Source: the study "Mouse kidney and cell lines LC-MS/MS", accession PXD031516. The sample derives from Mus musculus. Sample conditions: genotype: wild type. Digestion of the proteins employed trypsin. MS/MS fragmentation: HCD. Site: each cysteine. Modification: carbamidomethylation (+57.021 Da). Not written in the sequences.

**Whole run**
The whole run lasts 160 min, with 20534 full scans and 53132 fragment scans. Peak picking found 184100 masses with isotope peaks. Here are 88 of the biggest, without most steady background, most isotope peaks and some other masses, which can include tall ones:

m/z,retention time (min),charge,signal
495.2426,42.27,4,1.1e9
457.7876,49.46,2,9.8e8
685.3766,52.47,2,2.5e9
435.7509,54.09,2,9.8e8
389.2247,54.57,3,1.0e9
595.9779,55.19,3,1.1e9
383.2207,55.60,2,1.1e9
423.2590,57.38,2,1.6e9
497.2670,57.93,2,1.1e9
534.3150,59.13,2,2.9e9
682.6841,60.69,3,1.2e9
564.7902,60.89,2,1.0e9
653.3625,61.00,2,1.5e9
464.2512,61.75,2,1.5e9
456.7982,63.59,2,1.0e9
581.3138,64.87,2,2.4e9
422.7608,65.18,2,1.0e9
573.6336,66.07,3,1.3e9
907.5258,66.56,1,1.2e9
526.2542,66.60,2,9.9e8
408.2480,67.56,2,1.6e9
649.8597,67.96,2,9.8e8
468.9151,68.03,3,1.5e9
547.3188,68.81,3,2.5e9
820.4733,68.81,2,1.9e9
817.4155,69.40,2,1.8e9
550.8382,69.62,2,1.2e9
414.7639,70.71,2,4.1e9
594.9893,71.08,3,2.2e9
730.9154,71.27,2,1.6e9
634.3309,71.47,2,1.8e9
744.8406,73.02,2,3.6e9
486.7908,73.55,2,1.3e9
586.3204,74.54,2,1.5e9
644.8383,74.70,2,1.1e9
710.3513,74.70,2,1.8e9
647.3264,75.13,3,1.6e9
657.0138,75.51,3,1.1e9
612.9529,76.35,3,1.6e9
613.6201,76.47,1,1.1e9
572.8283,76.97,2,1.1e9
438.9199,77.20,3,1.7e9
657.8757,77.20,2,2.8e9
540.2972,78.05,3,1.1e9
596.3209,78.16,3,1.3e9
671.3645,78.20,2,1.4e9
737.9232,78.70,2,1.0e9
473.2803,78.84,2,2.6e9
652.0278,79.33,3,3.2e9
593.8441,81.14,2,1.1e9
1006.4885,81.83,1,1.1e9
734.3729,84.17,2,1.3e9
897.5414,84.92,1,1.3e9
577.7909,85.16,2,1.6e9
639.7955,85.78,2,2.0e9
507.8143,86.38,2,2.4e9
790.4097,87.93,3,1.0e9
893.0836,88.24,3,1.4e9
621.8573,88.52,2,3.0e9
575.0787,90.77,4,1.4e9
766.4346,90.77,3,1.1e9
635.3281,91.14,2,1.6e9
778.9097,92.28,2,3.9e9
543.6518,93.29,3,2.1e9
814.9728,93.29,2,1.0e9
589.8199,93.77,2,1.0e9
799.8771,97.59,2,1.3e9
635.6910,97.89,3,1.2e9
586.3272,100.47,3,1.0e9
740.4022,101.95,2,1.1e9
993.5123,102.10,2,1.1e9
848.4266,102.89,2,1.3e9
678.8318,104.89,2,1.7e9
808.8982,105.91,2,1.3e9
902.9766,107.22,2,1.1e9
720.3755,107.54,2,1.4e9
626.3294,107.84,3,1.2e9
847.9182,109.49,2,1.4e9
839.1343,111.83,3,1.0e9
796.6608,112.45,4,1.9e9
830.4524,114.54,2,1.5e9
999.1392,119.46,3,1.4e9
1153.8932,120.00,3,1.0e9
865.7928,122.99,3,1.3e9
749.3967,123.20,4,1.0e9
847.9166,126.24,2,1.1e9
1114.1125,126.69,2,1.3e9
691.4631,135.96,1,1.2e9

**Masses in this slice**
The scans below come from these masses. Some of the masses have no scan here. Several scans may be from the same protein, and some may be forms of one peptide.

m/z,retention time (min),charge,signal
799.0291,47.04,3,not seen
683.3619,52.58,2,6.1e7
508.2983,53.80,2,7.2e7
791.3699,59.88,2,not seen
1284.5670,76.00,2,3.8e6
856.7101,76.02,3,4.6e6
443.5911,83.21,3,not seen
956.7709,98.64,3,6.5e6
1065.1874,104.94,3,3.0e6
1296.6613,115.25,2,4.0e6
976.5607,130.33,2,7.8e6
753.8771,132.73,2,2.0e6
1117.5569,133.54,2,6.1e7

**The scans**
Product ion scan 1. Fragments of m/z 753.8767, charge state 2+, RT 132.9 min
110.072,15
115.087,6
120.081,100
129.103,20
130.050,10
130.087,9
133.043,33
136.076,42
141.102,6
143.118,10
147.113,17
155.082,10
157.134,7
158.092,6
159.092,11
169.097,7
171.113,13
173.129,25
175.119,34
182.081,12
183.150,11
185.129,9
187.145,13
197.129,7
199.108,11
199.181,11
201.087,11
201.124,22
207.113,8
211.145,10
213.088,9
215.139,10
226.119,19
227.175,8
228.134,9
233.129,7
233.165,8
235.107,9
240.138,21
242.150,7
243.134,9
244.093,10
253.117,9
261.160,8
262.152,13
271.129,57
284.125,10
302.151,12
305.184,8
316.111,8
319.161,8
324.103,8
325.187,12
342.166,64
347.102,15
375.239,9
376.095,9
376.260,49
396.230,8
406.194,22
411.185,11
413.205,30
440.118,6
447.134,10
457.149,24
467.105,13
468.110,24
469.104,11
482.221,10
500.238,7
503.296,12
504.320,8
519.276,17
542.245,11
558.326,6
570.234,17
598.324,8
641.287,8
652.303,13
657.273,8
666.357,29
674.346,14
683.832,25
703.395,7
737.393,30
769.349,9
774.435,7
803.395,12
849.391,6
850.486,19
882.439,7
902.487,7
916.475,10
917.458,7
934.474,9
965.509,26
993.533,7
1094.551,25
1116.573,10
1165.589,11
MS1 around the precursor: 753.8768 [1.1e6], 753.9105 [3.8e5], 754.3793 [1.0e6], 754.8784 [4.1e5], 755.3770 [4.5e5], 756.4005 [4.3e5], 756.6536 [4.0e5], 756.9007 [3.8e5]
Best match: (+27.99)-LEAAEDIAYQLSR
Match confidence: 0.90
Source protein: Prohibitin 1 (Phb1, P67778)
Peak assignments:
mz,ion
175.119,y1
262.152,y2
375.239,y3
503.296,y4
666.357,y5
737.393,y6
850.486,y7
965.509,y8
1094.551,y9
1165.589,y10
271.129,b2
342.166,b3
413.205,b4
542.245,b5
657.273,b6
158.092,y1-NH3
253.117,b2-H2O
243.134,a2
136.076,immonium Y

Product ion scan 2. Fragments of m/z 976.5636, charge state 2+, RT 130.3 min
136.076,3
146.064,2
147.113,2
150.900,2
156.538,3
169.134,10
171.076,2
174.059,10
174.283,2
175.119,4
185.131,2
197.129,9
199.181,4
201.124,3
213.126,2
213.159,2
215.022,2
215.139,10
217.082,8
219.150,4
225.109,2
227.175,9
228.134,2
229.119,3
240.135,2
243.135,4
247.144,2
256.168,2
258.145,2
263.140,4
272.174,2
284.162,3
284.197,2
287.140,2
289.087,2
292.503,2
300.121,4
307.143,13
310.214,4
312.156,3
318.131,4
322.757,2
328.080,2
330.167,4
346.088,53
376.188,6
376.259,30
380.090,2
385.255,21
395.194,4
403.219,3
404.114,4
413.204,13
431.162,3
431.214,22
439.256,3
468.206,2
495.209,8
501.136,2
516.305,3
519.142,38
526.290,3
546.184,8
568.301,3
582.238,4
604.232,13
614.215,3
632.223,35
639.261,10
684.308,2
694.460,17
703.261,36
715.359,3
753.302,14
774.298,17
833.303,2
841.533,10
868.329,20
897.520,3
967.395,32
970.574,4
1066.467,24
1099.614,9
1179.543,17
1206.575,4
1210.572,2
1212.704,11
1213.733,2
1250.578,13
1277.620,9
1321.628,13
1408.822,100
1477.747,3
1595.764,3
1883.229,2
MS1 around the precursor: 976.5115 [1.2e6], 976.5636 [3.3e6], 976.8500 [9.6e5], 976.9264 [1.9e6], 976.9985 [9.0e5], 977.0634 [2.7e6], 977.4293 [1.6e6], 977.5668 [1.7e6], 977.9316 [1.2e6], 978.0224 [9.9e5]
Best match: LTSEIPVLEEFPLVPIR
Match confidence: 0.99
Source protein: DNA polymerase epsilon catalytic subunit A (Pole, Q9WVF7)
Peak assignments:
mz,ion
175.119,y1
385.255,y3
694.460,y6
841.533,y7
970.574,y8
1099.614,y9
1212.704,y10
1408.822,y12
215.139,b2
431.214,b4
197.129,b2-H2O
284.162,b3-H2O
413.204,b4-H2O
526.290,b5-H2O
403.219,a4
300.121,int(TSE-H2O)
310.214,int(IPV)
312.156,int(SEI-H2O)
318.131,int(TSE)
330.167,int(SEI)
439.256,int(EIPV)
568.301,int(PVLEE)

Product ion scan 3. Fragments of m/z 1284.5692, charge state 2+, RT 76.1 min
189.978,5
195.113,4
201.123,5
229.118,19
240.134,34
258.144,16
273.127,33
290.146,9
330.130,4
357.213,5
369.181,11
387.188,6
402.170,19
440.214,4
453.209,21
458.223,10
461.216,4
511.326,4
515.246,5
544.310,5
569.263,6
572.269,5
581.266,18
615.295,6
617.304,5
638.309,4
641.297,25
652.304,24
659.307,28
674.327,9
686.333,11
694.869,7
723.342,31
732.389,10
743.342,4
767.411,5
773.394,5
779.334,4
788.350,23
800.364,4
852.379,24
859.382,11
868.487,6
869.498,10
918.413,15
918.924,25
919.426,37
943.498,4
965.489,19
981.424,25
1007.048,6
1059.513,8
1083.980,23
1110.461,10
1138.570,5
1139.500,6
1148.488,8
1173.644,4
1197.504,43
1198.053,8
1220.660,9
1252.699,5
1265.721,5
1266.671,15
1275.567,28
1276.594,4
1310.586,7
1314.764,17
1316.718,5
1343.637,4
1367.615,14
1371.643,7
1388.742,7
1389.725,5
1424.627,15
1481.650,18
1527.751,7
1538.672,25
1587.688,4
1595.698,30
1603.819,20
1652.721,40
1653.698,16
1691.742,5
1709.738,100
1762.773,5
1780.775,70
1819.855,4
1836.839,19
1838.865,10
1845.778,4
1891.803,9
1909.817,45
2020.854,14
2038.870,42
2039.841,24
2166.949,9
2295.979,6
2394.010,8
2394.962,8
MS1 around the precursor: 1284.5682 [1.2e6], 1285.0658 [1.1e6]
Best match: (+42.01)-MVEKEEAGGGGGGGISEEEAAQYDR
Match confidence: 0.99
Source protein: SUMO-activating enzyme subunit 1 (Sae1, Q9R1T2)
Peak assignments:
mz,ion
290.146,y2
453.209,y3
581.266,y4
652.304,y5
723.342,y6
852.379,y7
981.424,y8
1110.461,y9
1197.504,y10
1310.586,y11
1367.615,y12
1424.627,y13
1481.650,y14
1538.672,y15
1595.698,y16
1652.721,y17
1709.738,y18
1780.775,y19
1909.817,y20
2038.870,y21
2166.949,y22
1083.980,y22^2+
2295.979,y23
1148.488,y23^2+
273.127,b2
402.170,b3
659.307,b5
788.350,b6
859.382,b7
1587.688,b17
1845.778,b19
2394.010,b24
1691.742,y18-H2O
1762.773,y19-H2O
1891.803,y20-H2O
2020.854,y21-H2O
1139.500,y23-H2O^2+
641.297,b5-H2O
1275.567,precursor-H2O^2+
201.123,int(IS)
229.118,int(VE)
240.134,int(EK-H2O)
258.144,int(EK)
330.130,int(EEA)
357.213,int(VEK)
387.188,int(EKE)
458.223,int(KEEA)

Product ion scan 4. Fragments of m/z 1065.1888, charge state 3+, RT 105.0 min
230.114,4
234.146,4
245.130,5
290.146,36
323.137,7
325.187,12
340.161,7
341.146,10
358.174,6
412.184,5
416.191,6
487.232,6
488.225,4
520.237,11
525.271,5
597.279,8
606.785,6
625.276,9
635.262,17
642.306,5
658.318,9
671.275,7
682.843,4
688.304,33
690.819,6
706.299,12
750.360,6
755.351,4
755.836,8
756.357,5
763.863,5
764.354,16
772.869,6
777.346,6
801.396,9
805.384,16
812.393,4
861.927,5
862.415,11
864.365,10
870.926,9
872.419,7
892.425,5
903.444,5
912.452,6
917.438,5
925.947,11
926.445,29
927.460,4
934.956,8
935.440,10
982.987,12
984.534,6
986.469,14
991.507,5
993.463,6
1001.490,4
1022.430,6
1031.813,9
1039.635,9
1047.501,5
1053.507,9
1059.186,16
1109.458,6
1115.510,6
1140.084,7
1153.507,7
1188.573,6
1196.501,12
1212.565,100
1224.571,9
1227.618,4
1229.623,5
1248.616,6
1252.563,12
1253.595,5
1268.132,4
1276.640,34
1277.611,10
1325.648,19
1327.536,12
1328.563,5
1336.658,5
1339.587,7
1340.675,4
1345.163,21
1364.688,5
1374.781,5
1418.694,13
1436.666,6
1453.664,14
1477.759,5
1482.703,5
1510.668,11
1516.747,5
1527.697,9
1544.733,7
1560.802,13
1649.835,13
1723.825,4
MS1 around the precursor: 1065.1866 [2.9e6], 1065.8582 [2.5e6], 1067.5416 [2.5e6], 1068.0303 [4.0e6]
Best match: QTQFHGSEGRPTAFPVQLPENALPWDDR
Match confidence: 0.99
Source protein: Elongator complex protein 1 (Elp1, Q7TT37)
Peak assignments:
mz,ion
290.146,y2
688.304,y5
801.396,y6
872.419,y7
986.469,y8
1115.510,y9
1212.565,y10
606.785,y10^2+
1325.648,y11
1649.835,y14
1140.084,y20^2+
1276.640,y23^2+
1345.163,y24^2+
1418.694,y25^2+
1482.703,y26^2+
230.114,b2
358.174,b3
642.306,b5
1544.733,b14
772.869,b14^2+
870.926,b16^2+
934.956,b17^2+
991.507,b18^2+
671.275,y5-NH3
1436.666,y12-NH3
1268.132,y23-NH3^2+
1336.658,y24-NH3^2+
340.161,b3-H2O
341.146,b3-NH3
487.232,b4-H2O
625.276,b5-NH3
690.819,b13-NH3^2+
1527.697,b14-NH3
763.863,b14-H2O^2+
764.354,b14-NH3^2+
812.393,b15-H2O^2+
1723.825,b16-NH3
861.927,b16-H2O^2+
862.415,b16-NH3^2+
925.947,b17-H2O^2+
926.445,b17-NH3^2+
982.987,b18-NH3^2+
1188.573,b22-NH3^2+
1059.186,precursor-H2O^3+
245.130,int(FP)
325.187,int(PVQ)
412.184,int(PENA)
525.271,int(PENAL)

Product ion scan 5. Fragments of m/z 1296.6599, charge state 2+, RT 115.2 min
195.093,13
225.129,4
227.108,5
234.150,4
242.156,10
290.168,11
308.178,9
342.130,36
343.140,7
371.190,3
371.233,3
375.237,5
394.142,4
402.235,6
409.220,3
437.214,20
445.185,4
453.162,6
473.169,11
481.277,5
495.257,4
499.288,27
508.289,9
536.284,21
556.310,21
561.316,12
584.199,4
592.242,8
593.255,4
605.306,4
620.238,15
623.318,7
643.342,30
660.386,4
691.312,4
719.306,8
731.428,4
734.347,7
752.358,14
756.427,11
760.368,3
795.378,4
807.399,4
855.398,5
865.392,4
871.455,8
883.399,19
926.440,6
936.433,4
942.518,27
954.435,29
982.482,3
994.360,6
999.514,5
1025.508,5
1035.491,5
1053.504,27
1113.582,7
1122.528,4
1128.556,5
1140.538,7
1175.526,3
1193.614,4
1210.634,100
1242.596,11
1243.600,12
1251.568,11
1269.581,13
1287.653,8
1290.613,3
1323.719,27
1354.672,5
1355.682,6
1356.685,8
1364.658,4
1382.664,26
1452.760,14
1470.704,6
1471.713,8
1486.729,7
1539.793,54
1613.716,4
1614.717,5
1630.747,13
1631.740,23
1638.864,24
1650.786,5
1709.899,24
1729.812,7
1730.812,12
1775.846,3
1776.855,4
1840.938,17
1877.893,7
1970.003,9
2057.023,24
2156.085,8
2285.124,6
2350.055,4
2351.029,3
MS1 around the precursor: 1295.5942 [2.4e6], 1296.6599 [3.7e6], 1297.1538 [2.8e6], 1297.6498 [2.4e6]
Best match: HGLEVSEMAVSELPGNPNAVWTVR
Match confidence: 0.90
Source protein: Splicing factor 3B subunit 3 (Sf3b3, Q921M3)
Peak assignments:
mz,ion
375.237,y3
561.316,y4
660.386,y5
731.428,y6
942.518,y8
1113.582,y10
1210.634,y11
1323.719,y12
1452.760,y13
1539.793,y14
1638.864,y15
1709.899,y16
1840.938,y17
2057.023,y19
2156.085,y20
2285.124,y21
437.214,b4
536.284,b5
623.318,b6
752.358,b7
883.399,b8
954.435,b9
1053.504,b10
1140.538,b11
1269.581,b12
1382.664,b13
1650.786,b16
1193.614,y11-NH3
605.306,b6-H2O
734.347,b7-H2O
865.392,b8-H2O
936.433,b9-H2O
1035.491,b10-H2O
1122.528,b11-H2O
1251.568,b12-H2O
1364.658,b13-H2O
1729.812,b17-H2O
1730.812,b17-NH3
409.220,a4
508.289,a5
926.440,a9
1025.508,a10
1354.672,a13
1287.653,precursor-H2O^2+
1355.682,a13 isotope
1356.685,a13 2nd isotope

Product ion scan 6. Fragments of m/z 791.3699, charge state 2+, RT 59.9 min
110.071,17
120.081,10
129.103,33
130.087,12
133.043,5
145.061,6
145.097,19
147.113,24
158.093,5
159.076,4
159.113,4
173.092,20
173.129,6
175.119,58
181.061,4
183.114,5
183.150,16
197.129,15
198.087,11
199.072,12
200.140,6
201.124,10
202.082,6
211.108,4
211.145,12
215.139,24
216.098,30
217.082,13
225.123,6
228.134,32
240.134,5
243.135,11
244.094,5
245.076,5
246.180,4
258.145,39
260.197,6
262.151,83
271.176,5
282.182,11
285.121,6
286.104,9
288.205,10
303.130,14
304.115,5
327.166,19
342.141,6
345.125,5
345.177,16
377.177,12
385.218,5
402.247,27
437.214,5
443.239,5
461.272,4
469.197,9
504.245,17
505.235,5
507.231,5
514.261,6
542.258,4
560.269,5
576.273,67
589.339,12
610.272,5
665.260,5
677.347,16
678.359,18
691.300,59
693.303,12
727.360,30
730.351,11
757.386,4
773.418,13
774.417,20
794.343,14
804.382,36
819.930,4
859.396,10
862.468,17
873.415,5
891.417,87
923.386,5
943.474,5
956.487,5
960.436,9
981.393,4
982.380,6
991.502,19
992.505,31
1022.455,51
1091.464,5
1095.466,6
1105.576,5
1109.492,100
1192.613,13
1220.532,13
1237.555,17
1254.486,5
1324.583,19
Best match: SGLSQSMSIDAQDSR
Match confidence: 0.90
Source protein: Cordon-bleu protein-like 1 (Cobll1, Q3UMF0)
Peak assignments:
mz,ion
175.119,y1
262.151,y2
377.177,y3
505.235,y4
576.273,y5
804.382,y7
1022.455,y9
1109.492,y10
1237.555,y11
1324.583,y12
145.061,b2
258.145,b3
345.177,b4
560.269,b6
691.300,b7
891.417,b9
158.093,y1-NH3
1220.532,y11-NH3
610.272,y11-H2O^2+
240.134,b3-H2O
327.166,b4-H2O
542.258,b6-H2O
873.415,b9-H2O
173.129,int(LS-CO)
183.114,int(LS-H2O)
198.087,int(SQ-H2O)
201.124,int(LS)
216.098,int(SQ)
244.094,int(QD)
285.121,int(SQS-H2O)
303.130,int(SQS)

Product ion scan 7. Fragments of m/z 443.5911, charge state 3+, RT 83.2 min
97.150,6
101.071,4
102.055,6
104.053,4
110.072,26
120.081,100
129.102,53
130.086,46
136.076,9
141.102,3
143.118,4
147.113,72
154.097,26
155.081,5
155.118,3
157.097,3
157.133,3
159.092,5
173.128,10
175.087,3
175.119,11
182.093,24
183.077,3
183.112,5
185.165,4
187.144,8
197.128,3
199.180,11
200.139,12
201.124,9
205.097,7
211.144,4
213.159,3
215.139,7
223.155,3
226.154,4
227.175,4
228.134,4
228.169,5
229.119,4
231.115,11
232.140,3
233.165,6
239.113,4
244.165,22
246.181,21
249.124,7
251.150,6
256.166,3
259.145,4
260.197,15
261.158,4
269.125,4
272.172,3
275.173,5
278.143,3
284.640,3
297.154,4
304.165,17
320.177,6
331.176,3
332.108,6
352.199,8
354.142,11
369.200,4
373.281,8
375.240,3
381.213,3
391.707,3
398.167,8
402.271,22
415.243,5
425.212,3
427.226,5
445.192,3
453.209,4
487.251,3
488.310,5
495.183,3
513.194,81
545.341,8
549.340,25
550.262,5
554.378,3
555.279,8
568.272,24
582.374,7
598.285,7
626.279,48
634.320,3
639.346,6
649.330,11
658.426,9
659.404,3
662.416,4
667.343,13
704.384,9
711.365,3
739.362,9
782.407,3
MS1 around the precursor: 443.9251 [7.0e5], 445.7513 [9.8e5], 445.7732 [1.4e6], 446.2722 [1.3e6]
Best match: TIHTDVLFGVVK
Match confidence: 0.99
Source protein: ATP-dependent RNA helicase DHX33 (Dhx33, Q80VY9)
Peak assignments:
mz,ion
147.113,y1
246.181,y2
173.128,y3^2+
402.271,y4
549.340,y5
275.173,y5^2+
215.139,b2
352.199,b3
568.272,b5
284.640,b5^2+
667.343,b6
129.102,y1-H2O
130.086,y1-NH3
228.169,y2-H2O
197.128,b2-H2O
550.262,b5-H2O
649.330,b6-H2O
187.144,a2
639.346,a6
256.166,int(GVV)
304.165,int(FGV)
354.142,int(HTD)
453.209,int(HTDV)
110.072,immonium H
120.081,immonium F

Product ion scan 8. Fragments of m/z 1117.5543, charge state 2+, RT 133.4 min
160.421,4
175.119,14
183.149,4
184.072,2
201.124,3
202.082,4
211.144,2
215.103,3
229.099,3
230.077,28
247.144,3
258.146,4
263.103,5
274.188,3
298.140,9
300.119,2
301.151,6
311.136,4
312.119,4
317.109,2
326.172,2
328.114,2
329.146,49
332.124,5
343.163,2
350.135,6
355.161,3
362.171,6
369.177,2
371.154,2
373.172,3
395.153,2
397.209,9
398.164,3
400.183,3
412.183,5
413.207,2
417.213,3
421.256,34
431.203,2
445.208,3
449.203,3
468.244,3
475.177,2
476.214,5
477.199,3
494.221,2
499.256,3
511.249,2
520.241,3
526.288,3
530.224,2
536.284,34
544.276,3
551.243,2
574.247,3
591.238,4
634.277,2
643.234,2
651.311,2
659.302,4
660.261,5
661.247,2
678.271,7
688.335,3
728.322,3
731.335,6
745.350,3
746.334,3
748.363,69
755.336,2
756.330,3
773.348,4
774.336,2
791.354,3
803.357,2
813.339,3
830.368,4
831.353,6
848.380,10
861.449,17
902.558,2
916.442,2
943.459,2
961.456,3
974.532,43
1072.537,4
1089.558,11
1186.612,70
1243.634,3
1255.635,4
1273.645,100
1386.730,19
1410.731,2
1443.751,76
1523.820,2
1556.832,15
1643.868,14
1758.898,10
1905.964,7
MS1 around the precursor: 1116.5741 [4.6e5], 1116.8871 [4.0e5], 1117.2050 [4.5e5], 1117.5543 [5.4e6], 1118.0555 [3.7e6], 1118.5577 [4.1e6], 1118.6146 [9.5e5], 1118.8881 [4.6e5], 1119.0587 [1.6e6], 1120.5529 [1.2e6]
Best match: NDVFDSLGISPDLLPDDFVR
Match confidence: 0.99
Source protein: SUMO-activating enzyme subunit 1 (Sae1, Q9R1T2)
Peak assignments:
mz,ion
175.119,y1
274.188,y2
421.256,y3
536.284,y4
651.311,y5
748.363,y6
861.449,y7
974.532,y8
1089.558,y9
1186.612,y10
1273.645,y11
1386.730,y12
1443.751,y13
1556.832,y14
1643.868,y15
1758.898,y16
1905.964,y17
230.077,b2
329.146,b3
476.214,b4
591.238,b5
678.271,b6
791.354,b7
848.380,b8
961.456,b9
731.335,y6-NH3
1072.537,y9-NH3
1255.635,y11-H2O
311.136,b3-H2O
312.119,b3-NH3
660.261,b6-H2O
661.247,b6-NH3
773.348,b7-H2O
774.336,b7-NH3
830.368,b8-H2O
831.353,b8-NH3
943.459,b9-H2O
202.082,a2
301.151,a3
183.149,int(LP-CO)
201.124,int(SL)
211.144,int(LP)
215.103,int(DV)
247.144,int(VF)
258.146,int(SLG)
263.103,int(FD)
300.119,int(SPD)
326.172,int(PDL)
328.114,int(PDD)
332.124,int(FDS-H2O)
350.135,int(FDS)
362.171,int(DVF)
373.172,int(DSLG)
413.207,int(ISPD)
449.203,int(VFDS)
477.199,int(DVFD)

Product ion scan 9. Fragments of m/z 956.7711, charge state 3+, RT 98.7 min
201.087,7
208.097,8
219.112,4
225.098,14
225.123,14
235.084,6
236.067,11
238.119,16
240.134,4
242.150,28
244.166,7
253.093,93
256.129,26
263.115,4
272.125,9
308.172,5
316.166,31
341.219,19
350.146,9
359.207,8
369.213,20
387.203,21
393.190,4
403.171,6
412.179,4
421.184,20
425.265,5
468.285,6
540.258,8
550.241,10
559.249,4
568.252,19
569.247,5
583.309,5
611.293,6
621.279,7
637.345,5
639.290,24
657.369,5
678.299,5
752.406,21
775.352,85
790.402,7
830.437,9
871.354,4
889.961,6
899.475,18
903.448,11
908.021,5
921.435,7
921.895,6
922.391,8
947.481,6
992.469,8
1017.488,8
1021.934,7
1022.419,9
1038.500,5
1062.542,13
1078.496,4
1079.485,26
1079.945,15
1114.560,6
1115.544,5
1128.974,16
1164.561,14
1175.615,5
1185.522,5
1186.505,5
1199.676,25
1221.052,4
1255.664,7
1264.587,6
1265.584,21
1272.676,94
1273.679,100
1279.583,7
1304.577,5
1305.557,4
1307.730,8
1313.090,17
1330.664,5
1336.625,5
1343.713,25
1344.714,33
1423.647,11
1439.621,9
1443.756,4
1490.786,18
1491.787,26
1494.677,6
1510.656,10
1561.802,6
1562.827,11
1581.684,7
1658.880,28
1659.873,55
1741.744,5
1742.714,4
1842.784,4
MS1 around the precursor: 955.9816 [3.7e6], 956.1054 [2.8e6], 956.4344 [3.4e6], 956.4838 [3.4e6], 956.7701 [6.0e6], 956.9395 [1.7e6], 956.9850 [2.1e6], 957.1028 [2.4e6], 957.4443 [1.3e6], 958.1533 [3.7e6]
Best match: LQPSAIVDEATCAACDFNKPGASCQR via the M+2 peak
Match confidence: 0.99
Source protein: DNA polymerase epsilon catalytic subunit A (Pole, Q9WVF7)
Peak assignments:
mz,ion
550.241,y4
621.279,y5
678.299,y6
775.352,y7
903.448,y8
1017.488,y9
1164.561,y10
1279.583,y11
1439.621,y12
1510.656,y13
1581.684,y14
1741.744,y15
871.354,y15^2+
1842.784,y16
921.895,y16^2+
1021.934,y18^2+
1128.974,y20^2+
1185.522,y21^2+
1221.052,y22^2+
1313.090,y24^2+
242.150,b2
1304.577,y24-NH3^2+
225.123,b2-NH3
238.119,int(PSA-H2O)
256.129,int(PSA)
369.213,int(PSAI)
468.285,int(PSAIV)
583.309,int(PSAIVD)
922.391,y16^2+ isotope

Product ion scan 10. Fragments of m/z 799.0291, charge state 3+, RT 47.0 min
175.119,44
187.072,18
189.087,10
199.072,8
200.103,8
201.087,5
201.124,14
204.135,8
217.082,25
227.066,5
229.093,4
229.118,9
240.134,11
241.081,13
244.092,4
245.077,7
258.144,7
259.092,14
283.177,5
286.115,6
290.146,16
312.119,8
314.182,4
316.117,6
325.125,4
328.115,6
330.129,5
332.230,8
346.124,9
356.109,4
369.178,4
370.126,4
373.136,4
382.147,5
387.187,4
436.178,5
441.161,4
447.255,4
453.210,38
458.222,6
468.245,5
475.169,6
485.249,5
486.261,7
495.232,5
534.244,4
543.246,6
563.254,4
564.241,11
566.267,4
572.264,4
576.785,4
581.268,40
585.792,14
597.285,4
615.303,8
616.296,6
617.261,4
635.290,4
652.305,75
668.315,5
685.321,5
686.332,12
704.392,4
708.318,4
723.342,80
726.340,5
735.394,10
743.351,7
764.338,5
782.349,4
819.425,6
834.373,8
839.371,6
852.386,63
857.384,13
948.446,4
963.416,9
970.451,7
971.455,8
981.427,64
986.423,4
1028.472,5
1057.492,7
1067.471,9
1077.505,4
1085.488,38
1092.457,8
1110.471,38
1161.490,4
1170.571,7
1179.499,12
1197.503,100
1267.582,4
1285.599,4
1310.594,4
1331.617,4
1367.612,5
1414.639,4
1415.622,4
Against scan 3, this peptide measures about 173.06 Da lighter. Shared peaks include scan 3's y5, y6, y7, y8, y9, y10, y11 and y12. Moved by the same mass: that scan's b3 to 229.118 (b2 here), b5 to 486.261 (b4 here), b6 to 615.303 (b5 here), b7 to 686.332 (b6 here), b17 to 1414.639 (b16 here).
Best match: VEKEEAGGGGGGGISEEEAAQYDR
Match confidence: 0.99
Source protein: SUMO-activating enzyme subunit 1 (Sae1, Q9R1T2)
Peak assignments:
mz,ion
175.119,y1
290.146,y2
453.210,y3
581.268,y4
652.305,y5
723.342,y6
852.386,y7
981.427,y8
1110.471,y9
1197.503,y10
1310.594,y11
1367.612,y12
229.118,b2
486.261,b4
615.303,b5
686.332,b6
743.351,b7
971.455,b11
1028.472,b12
1085.488,b13
543.246,b13^2+
1285.599,b15
1414.639,b16
436.178,y3-NH3
563.254,y4-H2O
564.241,y4-NH3
834.373,y7-H2O
963.416,y8-H2O
1092.457,y9-H2O
1179.499,y10-H2O
468.245,b4-H2O
597.285,b5-H2O
726.340,b7-NH3
1067.471,b13-H2O
534.244,b13-H2O^2+
1267.582,b15-H2O
201.124,a2
1057.492,a13
189.087,int(SE-CO)
199.072,int(SE-H2O)
200.103,int(AQ)
201.087,int(EA)
217.082,int(SE)
229.093,int(GGGG)
240.134,int(EK-H2O)
241.081,int(EE-H2O)
258.144,int(EK)
259.092,int(EE)
312.119,int(EEA-H2O)
328.115,int(SEE-H2O)
330.129,int(EEA)
346.124,int(SEE)
369.178,int(EKE-H2O)
387.187,int(EKE)
458.222,int(KEEA)
475.169,int(SEEE)

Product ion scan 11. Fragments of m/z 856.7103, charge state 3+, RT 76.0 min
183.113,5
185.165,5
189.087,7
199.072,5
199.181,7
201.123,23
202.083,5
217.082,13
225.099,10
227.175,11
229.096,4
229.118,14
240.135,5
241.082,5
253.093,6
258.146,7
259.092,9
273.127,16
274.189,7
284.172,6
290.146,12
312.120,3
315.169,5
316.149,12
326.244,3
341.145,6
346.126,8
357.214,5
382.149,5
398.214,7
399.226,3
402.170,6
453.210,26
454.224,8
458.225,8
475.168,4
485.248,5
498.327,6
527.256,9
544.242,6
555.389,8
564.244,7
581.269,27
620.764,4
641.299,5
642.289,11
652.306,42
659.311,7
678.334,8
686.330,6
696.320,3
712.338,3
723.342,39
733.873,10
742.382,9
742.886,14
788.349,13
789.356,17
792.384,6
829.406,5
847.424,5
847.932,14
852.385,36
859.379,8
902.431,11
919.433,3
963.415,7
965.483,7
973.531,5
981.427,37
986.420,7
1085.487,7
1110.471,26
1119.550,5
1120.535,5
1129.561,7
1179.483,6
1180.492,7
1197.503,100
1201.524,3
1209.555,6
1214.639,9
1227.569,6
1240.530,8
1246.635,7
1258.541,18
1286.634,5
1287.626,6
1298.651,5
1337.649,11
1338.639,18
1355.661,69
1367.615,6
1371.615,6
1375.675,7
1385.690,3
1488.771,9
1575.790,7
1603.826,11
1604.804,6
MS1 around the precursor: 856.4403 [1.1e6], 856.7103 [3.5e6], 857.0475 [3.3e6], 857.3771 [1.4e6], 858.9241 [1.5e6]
The same neutral mass as scan 3, in a different charge state and at about the same time. Recurring here: that scan's y4, y5, y6, y7, y8, y9, y10 and y12.
Best match: (+42.01)-MVEKEEAGGGGGGGISEEEAAQYDR
Match confidence: 0.99
Source protein: SUMO-activating enzyme subunit 1 (Sae1, Q9R1T2)
Peak assignments:
mz,ion
290.146,y2
453.210,y3
581.269,y4
652.306,y5
723.342,y6
852.385,y7
981.427,y8
1110.471,y9
1197.503,y10
1367.615,y12
273.127,b2
402.170,b3
659.311,b5
788.349,b6
859.379,b7
544.242,b11^2+
1201.524,b13
1258.541,b14
1371.615,b15
564.244,y4-NH3
963.415,y8-H2O
1179.483,y10-H2O
641.299,b5-H2O
1240.530,b14-H2O
620.764,b14-H2O^2+
183.113,int(IS-H2O)
189.087,int(SE-CO)
199.072,int(SE-H2O)
201.123,int(IS)
217.082,int(SE)
229.096,int(GGGG)
229.118,int(VE)
240.135,int(EK-H2O)
241.082,int(EE-H2O)
258.146,int(EK)
259.092,int(EE)
315.169,int(GGIS)
346.126,int(SEE)
357.214,int(VEK)
458.225,int(KEEA)
475.168,int(SEEE)
1180.492,y10-H2O isotope

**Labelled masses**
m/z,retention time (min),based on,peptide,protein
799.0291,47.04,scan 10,VEKEEAGGGGGGGISEEEAAQYDR,Sae1
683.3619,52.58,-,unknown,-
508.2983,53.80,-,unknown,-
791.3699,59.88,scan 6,SGLSQSMSIDAQDSR,Cobll1
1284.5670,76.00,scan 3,(+42.01)-MVEKEEAGGGGGGGISEEEAAQYDR,Sae1
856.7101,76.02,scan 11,(+42.01)-MVEKEEAGGGGGGGISEEEAAQYDR,Sae1
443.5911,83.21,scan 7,TIHTDVLFGVVK,Dhx33
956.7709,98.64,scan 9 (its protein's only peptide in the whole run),LQPSAIVDEATCAACDFNKPGASCQR via the M+2 peak,Pole (rests on one peptide)
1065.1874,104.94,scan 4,QTQFHGSEGRPTAFPVQLPENALPWDDR,Elp1
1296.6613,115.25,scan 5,HGLEVSEMAVSELPGNPNAVWTVR,Sf3b3
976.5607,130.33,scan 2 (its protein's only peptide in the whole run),LTSEIPVLEEFPLVPIR,Pole (rests on one peptide)
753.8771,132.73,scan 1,(+27.99)-LEAAEDIAYQLSR,Phb1
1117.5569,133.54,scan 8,NDVFDSLGISPDLLPDDFVR,Sae1

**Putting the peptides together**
- Scans 2 and 9: 2 peptides of DNA polymerase epsilon catalytic subunit A (Pole, Q9WVF7). These scans cover residues 640-665 and 1595-1611 of its 2283 residues.
- Scans 3, 8, 10 and 11: 3 peptides of SUMO-activating enzyme subunit 1 (Sae1, Q9R1T2). These scans cover residues 1-25 and 278-297 of its 350 residues.